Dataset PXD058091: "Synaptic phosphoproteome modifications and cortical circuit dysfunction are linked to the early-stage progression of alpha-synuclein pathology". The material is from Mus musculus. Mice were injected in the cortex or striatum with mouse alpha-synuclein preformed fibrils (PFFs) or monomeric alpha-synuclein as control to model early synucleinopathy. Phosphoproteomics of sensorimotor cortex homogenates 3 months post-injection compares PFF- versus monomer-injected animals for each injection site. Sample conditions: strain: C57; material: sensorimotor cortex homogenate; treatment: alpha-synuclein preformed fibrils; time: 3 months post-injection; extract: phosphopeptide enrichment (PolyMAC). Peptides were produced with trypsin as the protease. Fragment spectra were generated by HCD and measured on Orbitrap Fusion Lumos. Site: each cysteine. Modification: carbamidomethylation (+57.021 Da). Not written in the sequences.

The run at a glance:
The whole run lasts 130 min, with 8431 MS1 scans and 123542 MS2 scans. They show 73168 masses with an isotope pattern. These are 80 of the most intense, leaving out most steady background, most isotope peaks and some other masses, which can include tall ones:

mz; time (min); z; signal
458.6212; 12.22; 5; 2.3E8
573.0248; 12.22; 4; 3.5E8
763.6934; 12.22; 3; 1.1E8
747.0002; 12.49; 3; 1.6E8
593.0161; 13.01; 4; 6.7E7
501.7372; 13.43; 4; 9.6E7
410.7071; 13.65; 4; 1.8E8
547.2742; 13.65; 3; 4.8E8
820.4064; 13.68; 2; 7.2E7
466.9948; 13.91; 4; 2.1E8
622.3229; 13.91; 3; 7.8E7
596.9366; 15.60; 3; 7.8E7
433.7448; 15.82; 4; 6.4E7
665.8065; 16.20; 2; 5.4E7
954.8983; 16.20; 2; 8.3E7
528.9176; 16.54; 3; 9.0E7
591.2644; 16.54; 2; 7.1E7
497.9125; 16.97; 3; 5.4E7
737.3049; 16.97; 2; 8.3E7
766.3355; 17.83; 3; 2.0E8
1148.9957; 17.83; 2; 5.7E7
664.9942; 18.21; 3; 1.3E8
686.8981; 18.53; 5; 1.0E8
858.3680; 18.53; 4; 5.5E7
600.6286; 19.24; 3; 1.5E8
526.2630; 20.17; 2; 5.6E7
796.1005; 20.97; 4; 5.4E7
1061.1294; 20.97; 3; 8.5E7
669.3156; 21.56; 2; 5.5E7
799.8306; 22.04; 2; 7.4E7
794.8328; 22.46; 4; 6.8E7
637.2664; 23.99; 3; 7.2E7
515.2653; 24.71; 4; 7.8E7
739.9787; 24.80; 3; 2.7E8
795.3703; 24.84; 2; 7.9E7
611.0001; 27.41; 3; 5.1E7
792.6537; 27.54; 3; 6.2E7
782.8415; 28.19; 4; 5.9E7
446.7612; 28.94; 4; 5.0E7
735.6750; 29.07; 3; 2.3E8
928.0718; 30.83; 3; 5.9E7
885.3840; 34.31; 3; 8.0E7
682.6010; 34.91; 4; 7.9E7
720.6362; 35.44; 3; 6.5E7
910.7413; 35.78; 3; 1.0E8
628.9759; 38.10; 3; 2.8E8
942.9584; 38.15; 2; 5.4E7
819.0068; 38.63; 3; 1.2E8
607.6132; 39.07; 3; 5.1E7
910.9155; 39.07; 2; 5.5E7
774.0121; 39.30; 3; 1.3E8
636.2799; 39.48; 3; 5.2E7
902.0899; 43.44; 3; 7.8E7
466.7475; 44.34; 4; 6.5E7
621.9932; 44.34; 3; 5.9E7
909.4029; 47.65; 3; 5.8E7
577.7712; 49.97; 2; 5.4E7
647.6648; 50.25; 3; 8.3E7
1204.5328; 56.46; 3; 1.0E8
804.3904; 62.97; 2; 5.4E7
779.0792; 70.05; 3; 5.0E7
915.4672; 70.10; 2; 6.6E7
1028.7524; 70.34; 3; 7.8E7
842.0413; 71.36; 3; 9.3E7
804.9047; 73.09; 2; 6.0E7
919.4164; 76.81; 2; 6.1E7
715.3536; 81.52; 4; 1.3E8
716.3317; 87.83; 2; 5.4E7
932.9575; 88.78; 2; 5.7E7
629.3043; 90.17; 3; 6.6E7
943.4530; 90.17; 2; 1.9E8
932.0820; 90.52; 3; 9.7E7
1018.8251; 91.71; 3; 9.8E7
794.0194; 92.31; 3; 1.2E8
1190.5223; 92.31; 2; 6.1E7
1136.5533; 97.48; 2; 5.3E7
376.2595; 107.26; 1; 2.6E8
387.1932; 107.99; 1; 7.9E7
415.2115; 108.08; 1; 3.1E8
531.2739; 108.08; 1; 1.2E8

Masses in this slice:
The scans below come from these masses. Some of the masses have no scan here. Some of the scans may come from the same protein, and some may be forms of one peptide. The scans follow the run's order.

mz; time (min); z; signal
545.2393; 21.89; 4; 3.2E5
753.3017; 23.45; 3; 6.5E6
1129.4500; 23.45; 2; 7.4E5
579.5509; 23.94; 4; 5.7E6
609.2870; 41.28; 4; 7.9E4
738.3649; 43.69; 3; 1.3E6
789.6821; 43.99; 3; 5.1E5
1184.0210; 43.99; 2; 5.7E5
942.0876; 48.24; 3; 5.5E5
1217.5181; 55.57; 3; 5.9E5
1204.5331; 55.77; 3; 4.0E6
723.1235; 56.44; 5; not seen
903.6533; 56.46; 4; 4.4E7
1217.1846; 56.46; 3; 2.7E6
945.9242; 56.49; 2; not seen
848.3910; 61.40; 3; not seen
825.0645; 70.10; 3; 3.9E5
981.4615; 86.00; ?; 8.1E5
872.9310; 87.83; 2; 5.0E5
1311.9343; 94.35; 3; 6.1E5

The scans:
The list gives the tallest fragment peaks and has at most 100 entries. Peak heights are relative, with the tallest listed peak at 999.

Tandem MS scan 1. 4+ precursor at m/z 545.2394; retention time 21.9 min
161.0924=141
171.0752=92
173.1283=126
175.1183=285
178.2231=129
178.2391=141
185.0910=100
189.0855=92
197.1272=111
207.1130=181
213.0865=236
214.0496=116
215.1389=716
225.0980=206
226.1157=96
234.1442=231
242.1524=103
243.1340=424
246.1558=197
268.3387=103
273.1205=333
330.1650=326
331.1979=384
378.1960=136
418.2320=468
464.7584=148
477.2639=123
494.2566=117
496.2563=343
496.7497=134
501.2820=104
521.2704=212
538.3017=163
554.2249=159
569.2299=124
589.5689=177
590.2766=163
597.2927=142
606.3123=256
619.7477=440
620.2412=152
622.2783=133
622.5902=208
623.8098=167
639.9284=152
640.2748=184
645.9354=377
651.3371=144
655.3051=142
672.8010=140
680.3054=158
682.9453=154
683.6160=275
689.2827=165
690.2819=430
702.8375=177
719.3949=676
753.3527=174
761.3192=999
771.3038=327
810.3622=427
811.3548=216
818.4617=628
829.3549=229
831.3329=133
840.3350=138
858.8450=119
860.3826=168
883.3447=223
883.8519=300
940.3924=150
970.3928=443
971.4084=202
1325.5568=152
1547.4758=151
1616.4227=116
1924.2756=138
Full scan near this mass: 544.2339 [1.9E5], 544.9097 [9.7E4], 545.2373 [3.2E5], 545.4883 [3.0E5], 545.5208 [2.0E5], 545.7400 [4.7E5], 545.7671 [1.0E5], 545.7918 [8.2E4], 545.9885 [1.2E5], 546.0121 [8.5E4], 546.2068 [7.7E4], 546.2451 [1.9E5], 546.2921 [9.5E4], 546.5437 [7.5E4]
Matches:
1. LEAVSHTSDMHCGYGDSPSK: 99%
From: Adenylyl cyclase-associated protein 1 (Cap1, P40124)
Peak labels:
215.1389 a2
418.2320 y4
970.3928 y9
619.7477 y11(2+)
810.3622 y8
243.1340 b2
331.1979 y3
645.9354 y18(3+)
771.3038 y14(2+)
883.8519 y16(2+) isotope
234.1442 y2
883.3447 y16(2+)
590.2766 y6
554.2249 y10(2+)
Probably co-isolated: SGQVLEVSGSK [z=2] - b3 273.1205, y4 378.1960, y5 477.2639, y6 606.3123, y7 719.3949, y8 818.4617

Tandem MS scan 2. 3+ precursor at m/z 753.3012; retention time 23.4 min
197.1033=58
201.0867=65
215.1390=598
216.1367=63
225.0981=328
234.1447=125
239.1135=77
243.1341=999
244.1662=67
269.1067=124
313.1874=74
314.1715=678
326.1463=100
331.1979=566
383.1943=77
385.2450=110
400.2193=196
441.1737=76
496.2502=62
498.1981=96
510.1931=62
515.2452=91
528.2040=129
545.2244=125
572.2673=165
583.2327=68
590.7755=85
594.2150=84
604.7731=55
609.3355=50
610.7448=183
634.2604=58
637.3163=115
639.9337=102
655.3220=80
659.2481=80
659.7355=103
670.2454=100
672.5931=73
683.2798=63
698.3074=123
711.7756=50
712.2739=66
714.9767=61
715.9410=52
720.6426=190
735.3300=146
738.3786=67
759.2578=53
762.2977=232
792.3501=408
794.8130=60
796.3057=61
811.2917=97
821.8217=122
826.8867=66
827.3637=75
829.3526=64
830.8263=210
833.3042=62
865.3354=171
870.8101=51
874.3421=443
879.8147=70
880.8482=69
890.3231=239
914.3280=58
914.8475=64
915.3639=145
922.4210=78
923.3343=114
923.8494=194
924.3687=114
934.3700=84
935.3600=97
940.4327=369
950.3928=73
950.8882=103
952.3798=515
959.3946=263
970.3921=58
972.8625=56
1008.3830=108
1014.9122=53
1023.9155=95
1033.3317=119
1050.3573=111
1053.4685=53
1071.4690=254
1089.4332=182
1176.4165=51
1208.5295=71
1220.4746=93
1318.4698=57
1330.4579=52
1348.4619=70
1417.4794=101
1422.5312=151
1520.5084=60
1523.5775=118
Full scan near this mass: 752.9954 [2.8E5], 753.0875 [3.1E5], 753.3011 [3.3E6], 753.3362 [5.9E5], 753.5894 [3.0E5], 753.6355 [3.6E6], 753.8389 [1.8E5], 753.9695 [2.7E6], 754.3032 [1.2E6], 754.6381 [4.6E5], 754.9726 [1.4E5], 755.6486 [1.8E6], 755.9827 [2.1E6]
Compared with scan 1, the neutral mass is about 79.95 Da heavier. Recurring here: that scan's b2, y2 and y3. Shifted by that mass, divided by the ion's charge: that scan's y4 to 498.1981, y6 to 670.2454, y8 to 890.3231, y9 to 1050.3573, y10(2+) to 594.2150.
Matches:
1. LEAVSHTSDMHCGYGDS[Phospho]PSK: 99%
From: Adenylyl cyclase-associated protein 1 (Cap1, P40124)
Peak labels:
243.1341 b2
314.1715 b3
215.1390 a2
331.1979 y3
952.3798 y9-98
874.3421 y16-98(2+)
792.3501 y8-98
940.4327 b9
225.0981 int(SH)
959.3946 y18-98(2+)
1071.4690 b10
890.3231 y8
762.2977 y14-98(2+)
830.8263 y15-98(2+)
400.2193 y4-98
720.6426 p-98(3+)
610.7448 y11-98(2+)
1089.4332 y10-98
572.2673 y6-98
1422.5312 y13-98
735.3300 y7-98
915.3639 b17-98(2+)
545.2244 y10-98(2+)
234.1447 y2
269.1067 int(MH)
1033.3317 y9-17
1523.5775 y14-98
923.3343 y16(2+)
1050.3573 y9
1008.3830 y18(2+)
659.7355 y11(2+)
326.1463 int(SHT)
670.2454 y6
811.2917 y14(2+)
498.1981 y4
1023.9155 y19-98(2+)
1220.4746 y11-98
515.2452 y5-98
594.2150 y10(2+)
922.4210 b9-18
239.1135 int(HT)
441.1737 int(HTSD)
313.1874 y3-18
672.5931 y18(3+)
1208.5295 b11
879.8147 y15(2+)
880.8482 b16(2+)
738.3786 b7
712.2739 y13-98(2+) isotope
201.0867 int(EA)
216.1367 y2-18
833.3042 y7
1520.5084 y13
197.1033 int(SH-28)
914.3280 y16-18(2+)
1318.4698 y11
972.8625 y17(2+)
604.7731 b11(2+)
1053.4685 b10-18
870.8101 y15-18(2+)
711.7756 y13-98(2+)

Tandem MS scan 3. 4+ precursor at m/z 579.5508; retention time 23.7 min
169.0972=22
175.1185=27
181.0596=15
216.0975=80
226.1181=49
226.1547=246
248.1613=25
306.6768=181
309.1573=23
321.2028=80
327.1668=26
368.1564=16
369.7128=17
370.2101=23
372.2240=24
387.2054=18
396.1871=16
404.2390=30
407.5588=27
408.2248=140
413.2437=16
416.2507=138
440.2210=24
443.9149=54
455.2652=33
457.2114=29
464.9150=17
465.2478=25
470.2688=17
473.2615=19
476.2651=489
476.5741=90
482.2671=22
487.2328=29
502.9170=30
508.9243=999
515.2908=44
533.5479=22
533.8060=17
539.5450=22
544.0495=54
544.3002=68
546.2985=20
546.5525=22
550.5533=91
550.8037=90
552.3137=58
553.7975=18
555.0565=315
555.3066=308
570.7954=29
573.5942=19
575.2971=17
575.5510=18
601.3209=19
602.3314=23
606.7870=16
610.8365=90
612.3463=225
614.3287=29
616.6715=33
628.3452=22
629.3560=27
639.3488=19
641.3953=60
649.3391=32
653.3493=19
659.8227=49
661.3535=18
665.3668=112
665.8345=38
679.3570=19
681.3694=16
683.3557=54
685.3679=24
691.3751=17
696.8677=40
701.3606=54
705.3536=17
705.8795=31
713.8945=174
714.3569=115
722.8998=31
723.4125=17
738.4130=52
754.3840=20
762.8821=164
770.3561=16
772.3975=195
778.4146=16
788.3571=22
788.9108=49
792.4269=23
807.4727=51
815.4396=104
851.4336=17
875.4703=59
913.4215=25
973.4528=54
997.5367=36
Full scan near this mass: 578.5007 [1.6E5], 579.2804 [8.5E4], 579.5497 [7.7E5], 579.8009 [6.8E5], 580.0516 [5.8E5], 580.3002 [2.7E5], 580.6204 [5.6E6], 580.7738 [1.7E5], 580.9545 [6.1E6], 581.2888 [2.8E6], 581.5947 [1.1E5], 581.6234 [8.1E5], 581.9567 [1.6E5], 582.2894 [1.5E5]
Matches:
1. SGPKPFSAPKPQTS[Phospho]PSPKPATK: 55%
2. SGPKPFSAPKPQTSPS[Phospho]PKPATK: 20%
3. SGPKPFSAPKPQT[Phospho]SPSPKPATK: 15%
The doubt is over which residue is modified.
From: Adenylyl cyclase-associated protein 1 (Cap1, P40124)
Peak labels (top candidate):
555.0565 p-98(4+)
555.3066 p-98(4+) isotope
772.3975 b8
408.2248 b12(3+)
416.2507 y4
610.8365 y12-98(2+)
321.2028 y6(2+)
641.3953 y6
552.3137 int(PKPQT)
701.3606 b7
683.3557 b7-18
807.4727 y8-18
659.8227 y12(2+)
788.9108 b16-98(2+)
696.8677 b14-98(2+)
997.5367 b10
649.3391 y18(3+)
404.2390 y8-18(2+)
614.3287 b6
327.1668 int(PQT)
248.1613 y2
440.2210 y12(3+)
309.1573 int(PQT-18)
370.2101 b4
628.3452 int(PKPFSA)
754.3840 b8-18
653.3493 b13-18(2+)
575.5510 p-17(4+) isotope
575.2971 p-17(4+)
851.4336 y16(2+)
723.4125 y14-98(2+)
413.2437 y8(2+)

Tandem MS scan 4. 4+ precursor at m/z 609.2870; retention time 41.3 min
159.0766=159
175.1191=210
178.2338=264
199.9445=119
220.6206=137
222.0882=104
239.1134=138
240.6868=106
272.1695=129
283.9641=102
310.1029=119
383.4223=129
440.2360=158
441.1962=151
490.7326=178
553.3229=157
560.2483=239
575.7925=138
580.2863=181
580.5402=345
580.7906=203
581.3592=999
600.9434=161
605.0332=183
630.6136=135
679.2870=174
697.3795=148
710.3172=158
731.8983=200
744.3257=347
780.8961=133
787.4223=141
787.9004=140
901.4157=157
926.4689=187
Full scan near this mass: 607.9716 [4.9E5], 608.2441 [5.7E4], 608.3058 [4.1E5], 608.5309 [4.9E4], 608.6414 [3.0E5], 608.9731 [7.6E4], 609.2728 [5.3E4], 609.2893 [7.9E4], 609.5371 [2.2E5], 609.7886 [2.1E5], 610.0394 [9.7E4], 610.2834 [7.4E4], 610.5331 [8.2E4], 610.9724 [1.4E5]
Matches:
1. QSELSAEES[Phospho]PEKLGTSQLHQR: 80%
2. QSELS[Phospho]AEESPEKLGTSQLHQR: 5%
The doubt is over which residue is modified.
From: Coiled-coil domain-containing protein 93 (Ccdc93, Q7TQK5)
Peak labels (top candidate):
175.1191 y1
731.8983 y13-98(2+)
926.4689 y8
605.0332 p-17(4+)
440.2360 y3
553.3229 y4
901.4157 y15-17(2+)
441.1962 b4-17
697.3795 y12(2+)
220.6206 y3(2+)

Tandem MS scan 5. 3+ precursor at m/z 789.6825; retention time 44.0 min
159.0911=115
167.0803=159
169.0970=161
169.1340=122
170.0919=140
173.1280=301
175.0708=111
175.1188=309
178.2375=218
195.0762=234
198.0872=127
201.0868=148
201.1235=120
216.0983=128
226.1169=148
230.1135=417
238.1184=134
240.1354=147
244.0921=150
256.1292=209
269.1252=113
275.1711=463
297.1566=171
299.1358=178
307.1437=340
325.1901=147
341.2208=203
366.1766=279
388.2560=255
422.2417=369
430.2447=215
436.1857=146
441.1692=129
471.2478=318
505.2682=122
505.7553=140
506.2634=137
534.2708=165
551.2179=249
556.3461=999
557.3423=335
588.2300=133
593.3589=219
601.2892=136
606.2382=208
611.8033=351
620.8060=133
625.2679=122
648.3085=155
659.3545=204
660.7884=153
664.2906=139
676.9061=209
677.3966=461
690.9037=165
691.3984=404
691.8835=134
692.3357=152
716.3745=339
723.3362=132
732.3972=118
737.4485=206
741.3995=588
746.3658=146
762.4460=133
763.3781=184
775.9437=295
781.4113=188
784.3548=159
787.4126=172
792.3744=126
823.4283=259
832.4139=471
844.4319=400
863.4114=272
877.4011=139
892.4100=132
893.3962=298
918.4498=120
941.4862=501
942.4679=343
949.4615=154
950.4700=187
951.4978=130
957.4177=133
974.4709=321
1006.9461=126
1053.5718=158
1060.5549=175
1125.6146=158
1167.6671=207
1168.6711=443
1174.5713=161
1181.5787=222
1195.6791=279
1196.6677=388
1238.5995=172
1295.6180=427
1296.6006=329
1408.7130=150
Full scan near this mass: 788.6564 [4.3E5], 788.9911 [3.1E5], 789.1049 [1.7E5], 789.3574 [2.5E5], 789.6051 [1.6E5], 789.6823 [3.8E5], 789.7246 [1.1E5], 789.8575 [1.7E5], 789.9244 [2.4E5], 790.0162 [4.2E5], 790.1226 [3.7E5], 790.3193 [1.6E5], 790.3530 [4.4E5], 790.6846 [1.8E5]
Matches:
1. SSSSGAEPSALGGGGGS[Phospho]PGACPALGAK: 99%
From: Reticulon-3 (Rtn3, Q9ES97)
Peak labels:
556.3461 y6
941.4862 y10
832.4139 y20-98(2+)
275.1711 y3
1295.6180 y16-98
844.4319 y9
716.3745 y7
471.2478 y10(2+)
388.2560 y4
1181.5787 y14-98
256.1292 int(PSA)
606.2382 b7
787.4126 y8
1238.5995 y15-98
534.2708 y12-98(2+)
648.3085 y16-98(2+)
1408.7130 y17-98
244.0921 b3-18
226.1169 int(PGA)
505.7553 y11-98(2+)
238.1184 int(PSA-18)
588.2300 b7-18
216.0983 int(SGA)
198.0872 int(SGA-18)
201.1235 y2-17
175.0708 b2

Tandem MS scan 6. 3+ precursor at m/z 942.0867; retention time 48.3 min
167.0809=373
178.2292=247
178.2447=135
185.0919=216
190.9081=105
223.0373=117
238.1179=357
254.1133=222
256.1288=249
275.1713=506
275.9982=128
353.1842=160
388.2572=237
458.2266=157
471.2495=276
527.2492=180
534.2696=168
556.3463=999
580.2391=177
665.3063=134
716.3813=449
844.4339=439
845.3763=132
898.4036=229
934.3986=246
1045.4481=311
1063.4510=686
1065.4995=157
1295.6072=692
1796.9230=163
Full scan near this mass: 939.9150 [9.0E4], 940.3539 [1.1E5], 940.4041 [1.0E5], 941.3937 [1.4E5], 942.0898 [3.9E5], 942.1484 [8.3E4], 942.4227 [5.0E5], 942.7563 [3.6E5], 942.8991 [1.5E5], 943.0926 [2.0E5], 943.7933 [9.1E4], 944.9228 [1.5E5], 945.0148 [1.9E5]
Against scan 5, the neutral mass is about 457.21 Da heavier. Recurring here: scan 5's y3, y4, y6, y7, y9 and y10(2+). Shifted by that mass: that scan's b7 to 1063.4510 (b12 here).
Matches:
1. SPSVSSSSSGAEPSALGGGGGS[Phospho]PGACPALGAK: 90%
From: Reticulon-3 (Rtn3, Q9ES97)
Peak labels:
556.3463 y6
1295.6072 y16-98
1063.4510 b12
275.1713 y3
716.3813 y7
844.4339 y9
167.0809 b2-18
238.1179 int(PSA-18)
1045.4481 b12-18
471.2495 y10(2+)
256.1288 int(PSA)
934.3986 b11
388.2572 y4
254.1133 b3-18
185.0919 b2
527.2492 b6-18
534.2696 y12-98(2+)
353.1842 b4-18
458.2266 b5
845.3763 b10-18

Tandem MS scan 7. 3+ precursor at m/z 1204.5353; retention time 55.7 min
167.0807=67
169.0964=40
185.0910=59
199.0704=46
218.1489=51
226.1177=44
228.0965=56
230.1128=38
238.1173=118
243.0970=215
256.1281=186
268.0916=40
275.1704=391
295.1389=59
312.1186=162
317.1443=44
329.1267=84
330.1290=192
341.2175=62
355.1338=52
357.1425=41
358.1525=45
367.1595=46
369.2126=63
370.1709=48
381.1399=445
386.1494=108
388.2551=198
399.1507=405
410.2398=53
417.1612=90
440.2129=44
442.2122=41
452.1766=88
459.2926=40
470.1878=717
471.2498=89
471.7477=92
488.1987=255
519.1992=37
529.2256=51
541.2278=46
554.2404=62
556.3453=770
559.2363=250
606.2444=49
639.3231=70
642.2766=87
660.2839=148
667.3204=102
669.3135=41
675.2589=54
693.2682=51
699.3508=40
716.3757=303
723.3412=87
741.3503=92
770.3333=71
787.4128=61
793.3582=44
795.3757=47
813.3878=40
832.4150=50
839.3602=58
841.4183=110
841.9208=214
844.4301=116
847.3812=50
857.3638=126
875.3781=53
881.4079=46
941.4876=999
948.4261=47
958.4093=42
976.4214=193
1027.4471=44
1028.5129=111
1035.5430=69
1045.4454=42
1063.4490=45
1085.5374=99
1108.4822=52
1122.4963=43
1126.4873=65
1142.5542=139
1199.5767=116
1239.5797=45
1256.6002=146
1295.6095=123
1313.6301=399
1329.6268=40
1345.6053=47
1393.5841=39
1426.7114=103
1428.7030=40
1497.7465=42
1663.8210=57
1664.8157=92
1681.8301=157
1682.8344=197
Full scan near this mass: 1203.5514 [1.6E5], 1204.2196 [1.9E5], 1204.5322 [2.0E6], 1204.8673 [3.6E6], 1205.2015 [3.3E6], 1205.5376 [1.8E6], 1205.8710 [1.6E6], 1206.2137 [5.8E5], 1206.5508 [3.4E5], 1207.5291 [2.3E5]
Matches:
1. [Acetyl]-AESSAATQSPSVS[Phospho]SSSSGAEPSALGGGGGSPGACPALGAK: 25%
2. [Acetyl]-AESSAATQSPS[Phospho]VSSSSSGAEPSALGGGGGSPGACPALGAK: 25%
3. [Acetyl]-AESSAATQS[Phospho]PSVSSSSSGAEPSALGGGGGSPGACPALGAK: 15%
4. [Acetyl]-AESSAATQSPSVSS[Phospho]SSSGAEPSALGGGGGSPGACPALGAK: 15%
The doubt is over which residue is modified.
From: Reticulon-3 (Rtn3, Q9ES97), if the peptide is right
Peak labels (top candidate):
941.4876 y10
556.3453 y6
470.1878 b5-18
399.1507 b4-18
1313.6301 y16
275.1704 y3
716.3757 y7
488.1987 b5
559.2363 b6
243.0970 b2
841.9208 y20(2+) isotope
388.2551 y4
1682.8344 y20 isotope
330.1290 b3
256.1281 int(PSA)
312.1186 b3-18
1681.8301 y20
660.2839 b7
1256.6002 y15
1142.5542 y13
857.3638 b9-18
1295.6095 y16-18
238.1173 int(PSA-18)
844.4301 y9
1199.5767 y14
1028.5129 y11
841.4183 y20(2+)
386.1494 int(PGAC)
1426.7114 y17
1085.5374 y12
471.7477 y10(2+) isotope
1664.8157 y20-17
417.1612 b4
471.2498 y10(2+)
642.2766 b7-18
329.1267 int(ACP)
770.3333 b8-18
167.0807 int(SP-18)
369.2126 int(PSAL)
554.2404 int(PGACPA)
787.4128 y8
185.0910 int(SP)
1663.8210 y20-18
875.3781 b9
410.2398 int(PALGA)
218.1489 y2
847.3812 a9
832.4150 y20-18(2+)
541.2278 b6-18
1239.5797 y15-17
317.1443 int(TQS)
226.1177 int(PGA)
1497.7465 y18
442.2122 int(CPAL)
699.3508 y7-17
169.0964 int(PA)
459.2926 y5
230.1128 int(TQ)

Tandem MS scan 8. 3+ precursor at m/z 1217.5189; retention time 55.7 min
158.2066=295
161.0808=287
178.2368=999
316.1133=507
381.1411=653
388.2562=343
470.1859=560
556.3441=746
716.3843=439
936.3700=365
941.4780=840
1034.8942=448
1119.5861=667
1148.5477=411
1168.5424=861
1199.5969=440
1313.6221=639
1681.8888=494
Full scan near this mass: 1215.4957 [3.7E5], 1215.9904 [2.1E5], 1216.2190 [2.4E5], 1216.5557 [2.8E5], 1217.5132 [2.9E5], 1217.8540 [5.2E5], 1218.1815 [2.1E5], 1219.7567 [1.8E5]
Matches: not identified

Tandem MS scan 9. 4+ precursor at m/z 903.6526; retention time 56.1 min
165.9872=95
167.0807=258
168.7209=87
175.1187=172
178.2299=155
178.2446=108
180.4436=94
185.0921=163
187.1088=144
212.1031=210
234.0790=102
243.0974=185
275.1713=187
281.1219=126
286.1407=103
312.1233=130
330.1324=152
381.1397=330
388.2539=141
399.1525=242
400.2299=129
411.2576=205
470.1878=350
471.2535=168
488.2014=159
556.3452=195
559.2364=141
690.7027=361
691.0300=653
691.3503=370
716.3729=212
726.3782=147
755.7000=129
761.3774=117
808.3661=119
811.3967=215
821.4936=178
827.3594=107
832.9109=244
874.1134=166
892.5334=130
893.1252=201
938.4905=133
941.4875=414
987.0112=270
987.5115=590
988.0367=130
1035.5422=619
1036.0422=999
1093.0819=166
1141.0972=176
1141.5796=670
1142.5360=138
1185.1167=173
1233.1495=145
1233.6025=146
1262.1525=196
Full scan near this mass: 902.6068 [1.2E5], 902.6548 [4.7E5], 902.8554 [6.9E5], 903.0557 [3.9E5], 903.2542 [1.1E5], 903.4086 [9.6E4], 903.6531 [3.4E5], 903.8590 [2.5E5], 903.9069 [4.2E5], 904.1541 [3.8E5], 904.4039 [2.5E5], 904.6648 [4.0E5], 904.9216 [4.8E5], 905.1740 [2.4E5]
Matches:
1. [Acetyl]-AESSAATQS[Phospho]PSVSSSSSGAEPSALGGGGGSPGACPALGAK: 45%
From: Reticulon-3 (Rtn3, Q9ES97), if the peptide is right
Peak labels:
941.4875 y10
470.1878 b5-18
832.9109 y20-17(2+)
399.1525 b4-18
716.3729 y7
556.3452 y6
275.1713 y3
243.0974 b2
471.2535 y10(2+)
488.2014 b5
330.1324 b3
388.2539 y4
559.2364 b6
312.1233 b3-18

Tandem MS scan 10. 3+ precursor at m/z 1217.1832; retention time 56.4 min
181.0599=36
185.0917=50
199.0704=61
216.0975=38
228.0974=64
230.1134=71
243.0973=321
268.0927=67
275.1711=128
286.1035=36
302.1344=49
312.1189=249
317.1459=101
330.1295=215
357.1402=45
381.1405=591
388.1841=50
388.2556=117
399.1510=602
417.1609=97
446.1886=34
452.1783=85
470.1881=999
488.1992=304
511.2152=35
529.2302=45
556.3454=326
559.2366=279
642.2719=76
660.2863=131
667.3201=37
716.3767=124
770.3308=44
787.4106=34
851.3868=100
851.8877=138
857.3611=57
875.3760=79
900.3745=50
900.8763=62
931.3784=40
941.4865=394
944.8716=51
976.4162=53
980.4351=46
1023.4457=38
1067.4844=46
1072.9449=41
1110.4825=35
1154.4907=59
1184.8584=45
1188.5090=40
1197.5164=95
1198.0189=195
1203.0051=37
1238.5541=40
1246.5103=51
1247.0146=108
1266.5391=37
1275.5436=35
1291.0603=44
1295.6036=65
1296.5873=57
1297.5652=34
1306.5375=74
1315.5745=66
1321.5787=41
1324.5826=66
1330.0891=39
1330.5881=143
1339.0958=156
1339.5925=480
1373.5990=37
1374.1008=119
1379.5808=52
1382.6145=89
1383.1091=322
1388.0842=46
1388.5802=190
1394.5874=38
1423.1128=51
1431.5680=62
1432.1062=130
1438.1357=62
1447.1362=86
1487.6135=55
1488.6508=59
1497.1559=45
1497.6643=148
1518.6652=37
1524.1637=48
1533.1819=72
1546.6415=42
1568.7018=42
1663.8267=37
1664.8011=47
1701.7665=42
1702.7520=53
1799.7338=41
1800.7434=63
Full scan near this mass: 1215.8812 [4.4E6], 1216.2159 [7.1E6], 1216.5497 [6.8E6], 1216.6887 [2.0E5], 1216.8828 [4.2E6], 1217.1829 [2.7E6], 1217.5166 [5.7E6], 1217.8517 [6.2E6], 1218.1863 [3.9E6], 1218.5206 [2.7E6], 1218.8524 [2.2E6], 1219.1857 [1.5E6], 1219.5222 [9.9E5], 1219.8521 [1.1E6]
Matches:
1. AESSAATQS[Phospho]PSVSSSSSGAEPSALGGGGGS[Phospho]PGACPALGAK: 35%
2. AESSAAT[Phospho]QSPSVSSSSSGAEPSALGGGGGS[Phospho]PGACPALGAK: 20%
The doubt is over which residue is modified.
From: Reticulon-3 (Rtn3, Q9ES97), if the peptide is right
Peak labels (top candidate):
941.4865 y10
556.3454 y6
275.1711 y3
716.3767 y7
388.2556 y4
357.1402 b4-18
1663.8267 y20-98
787.4106 y8
446.1886 b5

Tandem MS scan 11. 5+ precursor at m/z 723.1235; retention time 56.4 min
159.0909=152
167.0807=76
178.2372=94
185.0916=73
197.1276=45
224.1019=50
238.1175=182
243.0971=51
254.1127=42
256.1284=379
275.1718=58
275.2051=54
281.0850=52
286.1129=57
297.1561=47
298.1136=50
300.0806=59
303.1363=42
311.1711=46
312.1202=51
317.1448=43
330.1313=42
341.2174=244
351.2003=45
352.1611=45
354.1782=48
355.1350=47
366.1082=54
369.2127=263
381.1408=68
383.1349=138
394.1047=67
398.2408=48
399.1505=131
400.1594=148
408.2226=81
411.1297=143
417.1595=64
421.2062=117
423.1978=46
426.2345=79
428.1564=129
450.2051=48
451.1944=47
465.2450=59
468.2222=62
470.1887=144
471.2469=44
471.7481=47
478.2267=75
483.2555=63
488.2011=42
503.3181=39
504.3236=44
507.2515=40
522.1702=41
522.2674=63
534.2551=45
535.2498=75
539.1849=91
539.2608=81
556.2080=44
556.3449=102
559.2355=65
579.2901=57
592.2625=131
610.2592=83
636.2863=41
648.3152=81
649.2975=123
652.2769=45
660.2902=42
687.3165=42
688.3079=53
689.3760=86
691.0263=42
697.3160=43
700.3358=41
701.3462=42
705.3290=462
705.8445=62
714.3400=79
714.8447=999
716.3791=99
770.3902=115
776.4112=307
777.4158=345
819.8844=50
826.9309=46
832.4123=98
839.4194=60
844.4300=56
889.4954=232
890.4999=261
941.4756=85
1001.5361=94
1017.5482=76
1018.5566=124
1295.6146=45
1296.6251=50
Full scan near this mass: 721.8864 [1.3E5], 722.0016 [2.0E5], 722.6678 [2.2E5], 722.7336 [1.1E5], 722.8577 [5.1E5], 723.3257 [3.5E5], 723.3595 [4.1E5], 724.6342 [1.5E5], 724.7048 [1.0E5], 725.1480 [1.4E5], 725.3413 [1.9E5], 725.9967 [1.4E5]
Compared with scan 6, this peptide measures about 787.34 Da heavier. Shared peaks include scan 6's y3, y6, y7, y9 and y10(2+).
Matches:
1. [Acetyl]-AESSAATQSPSVSSSSSGAEPSALGGGGGS[Phospho]PGACPALGAK: 60%
2. [Acetyl]-AESSAATQS[Phospho]PSVSSSSSGAEPSALGGGGGSPGACPALGAK: 20%
The doubt is over which residue is modified.
From: Reticulon-3 (Rtn3, Q9ES97), if the peptide is right
Peak labels (top candidate):
470.1887 b5-18
399.1505 b4-18
770.3902 y8-17
556.3449 y6
716.3791 y7
832.4123 y20-98(2+)
941.4756 y10
648.3152 y16-98(2+)
559.2355 b6
417.1595 b4
275.1718 y3
844.4300 y9
688.3079 y16-18(2+)
243.0971 b2
312.1202 b3-18
1296.6251 y16-98 isotope
471.7481 y10(2+) isotope
1295.6146 y16-98
471.2469 y10(2+)
330.1313 b3
660.2902 b7
488.2011 b5

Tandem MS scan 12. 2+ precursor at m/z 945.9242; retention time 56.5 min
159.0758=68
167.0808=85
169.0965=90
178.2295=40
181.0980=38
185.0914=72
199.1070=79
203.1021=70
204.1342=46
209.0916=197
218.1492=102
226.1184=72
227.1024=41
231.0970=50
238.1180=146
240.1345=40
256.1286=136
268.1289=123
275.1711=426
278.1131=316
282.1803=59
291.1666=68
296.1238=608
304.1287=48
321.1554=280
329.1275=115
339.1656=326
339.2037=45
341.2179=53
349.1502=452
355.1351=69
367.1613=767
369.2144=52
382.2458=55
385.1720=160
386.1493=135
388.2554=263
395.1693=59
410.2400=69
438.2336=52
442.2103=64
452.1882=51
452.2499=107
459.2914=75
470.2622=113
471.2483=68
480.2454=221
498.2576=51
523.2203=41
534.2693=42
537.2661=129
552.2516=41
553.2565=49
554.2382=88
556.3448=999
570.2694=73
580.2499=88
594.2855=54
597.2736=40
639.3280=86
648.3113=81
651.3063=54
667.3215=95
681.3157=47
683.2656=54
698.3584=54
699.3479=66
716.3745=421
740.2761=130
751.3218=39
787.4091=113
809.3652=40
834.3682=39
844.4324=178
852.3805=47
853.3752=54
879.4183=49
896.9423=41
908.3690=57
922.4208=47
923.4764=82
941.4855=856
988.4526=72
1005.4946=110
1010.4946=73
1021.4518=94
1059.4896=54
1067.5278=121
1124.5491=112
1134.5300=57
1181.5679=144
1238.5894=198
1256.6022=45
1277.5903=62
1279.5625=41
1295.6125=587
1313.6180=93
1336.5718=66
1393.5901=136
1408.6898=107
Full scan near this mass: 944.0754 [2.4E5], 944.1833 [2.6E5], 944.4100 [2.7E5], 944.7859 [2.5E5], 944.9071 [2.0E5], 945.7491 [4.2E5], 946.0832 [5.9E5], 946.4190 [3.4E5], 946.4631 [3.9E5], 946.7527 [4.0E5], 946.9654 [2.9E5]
Relative to scan 5, this peptide measures about 476.19 Da lighter. Recurring here: scan 5's y3, y4, y6, y7, y8, y9, y10 and y10(2+).
Matches:
1. EPSALGGGGGS[Phospho]PGACPALGAK: 99%
From: Reticulon-3 (Rtn3, Q9ES97)
Peak labels:
556.3448 y6
941.4855 y10
367.1613 b4-18
296.1238 b3-18
1295.6125 y16-98
275.1711 y3
716.3745 y7
388.2554 y4
480.2454 b5-18
1238.5894 y15-98
209.0916 b2-18
844.4324 y9
385.1720 b4
238.1180 int(PSA-18)
1181.5679 y14-98
256.1286 int(PSA)
1393.5901 y16
386.1493 int(PGAC)
537.2661 b6-18
1067.5278 y12-98
329.1275 int(ACP)
470.2622 a5
787.4091 y8
1124.5491 y13-98
1408.6898 y17-98
218.1492 y2
169.0965 int(PA)
554.2382 int(PGACPA)
167.0808 int(PS-18)
648.3113 y16-98(2+)
199.1070 a2
459.2914 y5
185.0914 int(PS)
226.1184 int(PGA)
410.2400 int(PALGA)
471.2483 y10(2+)
159.0758 int(SA)
1336.5718 y15
699.3479 y7-17
442.2103 int(CPAL)
282.1803 int(PAL)
651.3063 b8-18
594.2855 b7-18
369.2144 int(PSAL)
498.2576 b5
852.3805 b11-98
339.2037 int(PALG)
534.2693 y12-98(2+)
896.9423 p-98(2+)
227.1024 b2

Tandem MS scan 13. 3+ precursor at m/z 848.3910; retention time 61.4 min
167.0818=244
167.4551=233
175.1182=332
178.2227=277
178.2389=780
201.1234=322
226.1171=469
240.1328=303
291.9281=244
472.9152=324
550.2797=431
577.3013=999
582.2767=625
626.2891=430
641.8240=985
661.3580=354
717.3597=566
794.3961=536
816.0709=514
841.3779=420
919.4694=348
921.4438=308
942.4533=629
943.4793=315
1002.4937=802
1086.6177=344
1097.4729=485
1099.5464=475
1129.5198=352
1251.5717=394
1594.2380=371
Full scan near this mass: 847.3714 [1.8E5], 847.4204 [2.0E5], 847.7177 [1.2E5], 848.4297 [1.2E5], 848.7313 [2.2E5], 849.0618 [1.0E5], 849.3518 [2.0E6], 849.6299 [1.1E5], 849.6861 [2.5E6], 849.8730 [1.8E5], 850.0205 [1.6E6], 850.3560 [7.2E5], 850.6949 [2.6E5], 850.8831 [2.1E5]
Matches:
1. S[Phospho]RSERDVLLDEPPQGLYDAM[Oxidation]R: 60%
2. SRS[Phospho]ERDVLLDEPPQGLYDAM[Oxidation]R: 30%
The doubt is over which residue is modified.
From: Solute carrier family 18 member 3 (Slc18a3, Q3TYJ1)
Peak labels (top candidate):
577.3013 b10-98(2+)
641.8240 b11-98(2+)
1002.4937 y17(2+)
582.2767 y10(2+)
1099.5464 y10-64
550.2797 y10-64(2+)
626.2891 b10(2+)
841.3779 y7
1251.5717 b10
175.1182 y1

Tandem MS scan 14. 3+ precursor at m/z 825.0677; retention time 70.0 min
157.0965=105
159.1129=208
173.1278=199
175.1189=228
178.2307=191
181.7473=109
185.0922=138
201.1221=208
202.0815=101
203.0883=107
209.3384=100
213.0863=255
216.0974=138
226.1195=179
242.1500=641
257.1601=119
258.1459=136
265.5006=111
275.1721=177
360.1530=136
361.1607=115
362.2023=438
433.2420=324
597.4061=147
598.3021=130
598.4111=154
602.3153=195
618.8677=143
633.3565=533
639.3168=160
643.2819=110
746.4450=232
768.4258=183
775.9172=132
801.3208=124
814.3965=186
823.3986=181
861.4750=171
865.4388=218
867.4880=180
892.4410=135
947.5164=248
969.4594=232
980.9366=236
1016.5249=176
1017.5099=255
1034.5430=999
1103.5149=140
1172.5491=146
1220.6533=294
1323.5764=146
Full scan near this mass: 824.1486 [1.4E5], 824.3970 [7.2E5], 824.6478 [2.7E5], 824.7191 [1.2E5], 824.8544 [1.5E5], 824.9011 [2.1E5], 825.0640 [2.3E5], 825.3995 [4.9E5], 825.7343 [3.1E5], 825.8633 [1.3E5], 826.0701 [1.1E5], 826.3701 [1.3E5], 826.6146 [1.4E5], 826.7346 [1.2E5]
Matches:
1. LQLGS[Phospho]SLDSSNASVSSNLSLASQK: 25%
2. LQLGSS[Phospho]LDSSNASVSSNLSLASQK: 25%
3. LQLGSSLDSS[Phospho]NASVSSNLSLASQK: 20%
4. LQLGSSLDS[Phospho]SNASVSSNLSLASQK: 20%
The doubt is over which residue is modified.
From: Calcium/calmodulin-dependent protein kinase type 1D (Camk1d, Q8BW96)
Peak labels (top candidate):
1034.5430 y10
242.1500 b2
633.3565 y6
362.2023 y3
433.2420 y4
1220.6533 y12
1017.5099 y10-17
947.5164 y9
746.4450 y7
201.1221 int(SL)
173.1278 int(SL-28)
602.3153 y12-17(2+)
275.1721 y2
1016.5249 y10-18
216.0974 int(SQ)
258.1459 y2-17
360.1530 int(SSNA)
257.1601 y2-18
202.0815 int(SN)

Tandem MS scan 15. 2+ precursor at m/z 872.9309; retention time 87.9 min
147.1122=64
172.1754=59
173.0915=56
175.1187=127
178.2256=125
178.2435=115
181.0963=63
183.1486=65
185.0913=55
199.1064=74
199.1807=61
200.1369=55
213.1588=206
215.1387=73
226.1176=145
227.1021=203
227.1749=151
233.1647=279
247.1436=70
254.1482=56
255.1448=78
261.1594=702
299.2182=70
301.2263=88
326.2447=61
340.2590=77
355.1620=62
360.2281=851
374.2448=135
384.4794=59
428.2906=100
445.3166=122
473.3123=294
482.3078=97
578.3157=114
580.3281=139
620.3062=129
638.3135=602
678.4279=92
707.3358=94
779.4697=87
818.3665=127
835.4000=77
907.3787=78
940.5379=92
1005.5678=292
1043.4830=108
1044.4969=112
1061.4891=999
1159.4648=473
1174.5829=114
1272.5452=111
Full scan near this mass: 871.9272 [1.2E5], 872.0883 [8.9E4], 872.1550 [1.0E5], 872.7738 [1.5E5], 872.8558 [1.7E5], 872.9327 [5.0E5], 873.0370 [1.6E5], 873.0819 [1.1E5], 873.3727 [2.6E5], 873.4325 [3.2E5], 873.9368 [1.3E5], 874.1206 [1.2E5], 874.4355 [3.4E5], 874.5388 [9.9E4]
Matches:
1. LFVLLPEQS[Phospho]PGSYSK: 95%
From: Ubiquitin carboxyl-terminal hydrolase 47 (Usp47, Q8BY87)
Peak labels:
1061.4891 y10-98
360.2281 b3
261.1594 b2
638.3135 y6
1159.4648 y10
473.3123 b4
233.1647 a2
213.1588 int(VL)
227.1021 int(PE)
227.1749 int(LL)
620.3062 y6-18
445.3166 a4
1174.5829 y11-98
1272.5452 y11
707.3358 y7-98
835.4000 y8-98
199.1064 int(PE-28)
247.1436 int(FV)
147.1122 y1
355.1620 int(PEQ)
199.1807 int(LL-28)
326.2447 int(VLL)

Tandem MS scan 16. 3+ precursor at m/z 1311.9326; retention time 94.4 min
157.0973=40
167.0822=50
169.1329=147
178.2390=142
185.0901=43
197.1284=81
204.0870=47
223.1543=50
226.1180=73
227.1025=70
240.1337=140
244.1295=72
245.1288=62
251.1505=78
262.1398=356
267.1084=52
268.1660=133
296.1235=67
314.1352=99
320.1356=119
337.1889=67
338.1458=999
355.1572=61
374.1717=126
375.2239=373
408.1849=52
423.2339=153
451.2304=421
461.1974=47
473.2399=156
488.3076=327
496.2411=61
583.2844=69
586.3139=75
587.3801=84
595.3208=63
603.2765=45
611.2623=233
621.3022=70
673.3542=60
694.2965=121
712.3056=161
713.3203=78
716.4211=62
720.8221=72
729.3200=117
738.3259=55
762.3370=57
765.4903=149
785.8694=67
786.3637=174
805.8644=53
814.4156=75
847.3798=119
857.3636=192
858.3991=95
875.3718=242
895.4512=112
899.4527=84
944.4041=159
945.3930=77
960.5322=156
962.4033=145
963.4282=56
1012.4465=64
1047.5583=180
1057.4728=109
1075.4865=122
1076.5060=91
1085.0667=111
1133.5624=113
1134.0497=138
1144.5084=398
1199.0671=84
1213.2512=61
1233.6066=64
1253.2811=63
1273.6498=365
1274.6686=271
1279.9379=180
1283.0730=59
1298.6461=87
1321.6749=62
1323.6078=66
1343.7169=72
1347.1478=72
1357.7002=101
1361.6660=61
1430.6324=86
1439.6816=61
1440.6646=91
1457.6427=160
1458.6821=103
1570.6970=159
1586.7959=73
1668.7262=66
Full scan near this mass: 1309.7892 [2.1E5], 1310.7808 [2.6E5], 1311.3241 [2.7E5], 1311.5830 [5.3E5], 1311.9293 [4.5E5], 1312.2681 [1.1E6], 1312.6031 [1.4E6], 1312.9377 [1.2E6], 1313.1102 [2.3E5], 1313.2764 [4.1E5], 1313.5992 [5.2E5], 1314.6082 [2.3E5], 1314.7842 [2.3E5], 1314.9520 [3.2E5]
Matches:
1. AEHICTYSLS[Phospho]PSELPVASVEKDS[Phospho]PESPFEVIIDK: 75%
2. AEHICTYSLSPS[Phospho]ELPVASVEKDS[Phospho]PESPFEVIIDK: 10%
3. AEHICTYSLS[Phospho]PSELPVAS[Phospho]VEKDSPESPFEVIIDK: 5%
The doubt is over which residue is modified.
From: Reticulon-3 (Rtn3, Q9ES97)
Peak labels (top candidate):
338.1458 b3
451.2304 b4
1144.5084 b10-98
375.2239 y3
1273.6498 y11
262.1398 y2
488.3076 y4
875.3718 b7
611.2623 b5
857.3636 b7-18
1047.5583 y9
712.3056 b6
1457.6427 b13-98
944.4041 b8-18
1570.6970 b14-98
960.5322 y8
473.2399 int(PFEV)
423.2339 a4
169.1329 int(PV-28)
962.4033 b8
268.1660 int(PVA)
374.1717 int(PFE)
1075.4865 b9
694.2965 b6-18
320.1356 b3-18
847.3798 a7
729.3200 b13-98(2+)
1133.5624 y20(2+)
1057.4728 b9-18
314.1352 int(PSE)
1076.5060 y19-17(2+)
1440.6646 y12
587.3801 y5
197.1284 int(PV)
251.1505 int(HI)
226.1180 b4(2+)
244.1295 y2-18
227.1025 int(PE)
296.1235 int(PSE-18)
785.8694 b14-98(2+)
245.1288 int(PF)
716.4211 y6
267.1084 int(EH)
223.1543 int(HI-28)
167.0822 int(PS-18)
185.0901 int(PS)
157.0973 int(PS-28)

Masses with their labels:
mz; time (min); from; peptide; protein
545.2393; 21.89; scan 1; LEAVSHTSDMHCGYGDSPSK; Cap1
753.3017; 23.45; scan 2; LEAVSHTSDMHCGYGDS[Phospho]PSK; Cap1
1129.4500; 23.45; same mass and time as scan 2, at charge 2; LEAVSHTSDMHCGYGDS[Phospho]PSK; Cap1
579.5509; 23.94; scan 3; SGPKPFSAPKPQTS[Phospho]PSPKPATK (site uncertain); Cap1
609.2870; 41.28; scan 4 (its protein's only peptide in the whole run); QSELSAEES[Phospho]PEKLGTSQLHQR (site uncertain); Ccdc93 (rests on one peptide)
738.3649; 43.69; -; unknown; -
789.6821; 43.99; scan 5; SSSSGAEPSALGGGGGS[Phospho]PGACPALGAK; Rtn3
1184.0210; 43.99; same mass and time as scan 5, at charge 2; SSSSGAEPSALGGGGGS[Phospho]PGACPALGAK; Rtn3
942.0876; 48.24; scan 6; SPSVSSSSSGAEPSALGGGGGS[Phospho]PGACPALGAK; Rtn3
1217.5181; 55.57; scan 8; unknown; -
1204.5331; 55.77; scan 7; [Acetyl]-AESSAATQSPSVS[Phospho]SSSSGAEPSALGGGGGSPGACPALGAK (only a guess); Rtn3, if the peptide is right
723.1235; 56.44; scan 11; [Acetyl]-AESSAATQSPSVSSSSSGAEPSALGGGGGS[Phospho]PGACPALGAK (uncertain); Rtn3, if the peptide is right
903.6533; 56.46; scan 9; [Acetyl]-AESSAATQS[Phospho]PSVSSSSSGAEPSALGGGGGSPGACPALGAK (only a guess); Rtn3, if the peptide is right
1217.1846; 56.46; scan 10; AESSAATQS[Phospho]PSVSSSSSGAEPSALGGGGGS[Phospho]PGACPALGAK (only a guess); Rtn3, if the peptide is right
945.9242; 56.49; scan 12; EPSALGGGGGS[Phospho]PGACPALGAK; Rtn3
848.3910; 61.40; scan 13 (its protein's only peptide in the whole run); S[Phospho]RSERDVLLDEPPQGLYDAM[Oxidation]R (site uncertain); Slc18a3 (rests on one peptide)
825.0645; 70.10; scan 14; LQLGS[Phospho]SLDSSNASVSSNLSLASQK (site uncertain); Camk1d
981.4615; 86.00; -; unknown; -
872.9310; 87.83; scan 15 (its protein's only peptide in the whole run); LFVLLPEQS[Phospho]PGSYSK; Usp47 (rests on one peptide)
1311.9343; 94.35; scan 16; AEHICTYSLS[Phospho]PSELPVASVEKDS[Phospho]PESPFEVIIDK (site uncertain); Rtn3

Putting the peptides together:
- Scans 1, 2 and 3: 2 peptides of Adenylyl cyclase-associated protein 1 (Cap1, P40124). These scans cover residues 18-37 and 294-315 of its 474 residues.
- Scans 5, 6, 12 and 16: 4 peptides of Reticulon-3 (Rtn3, Q9ES97). These scans cover residues 10-41 and 208-241 of its 964 residues. Scans 7, 9, 10 and 11 may belong here too.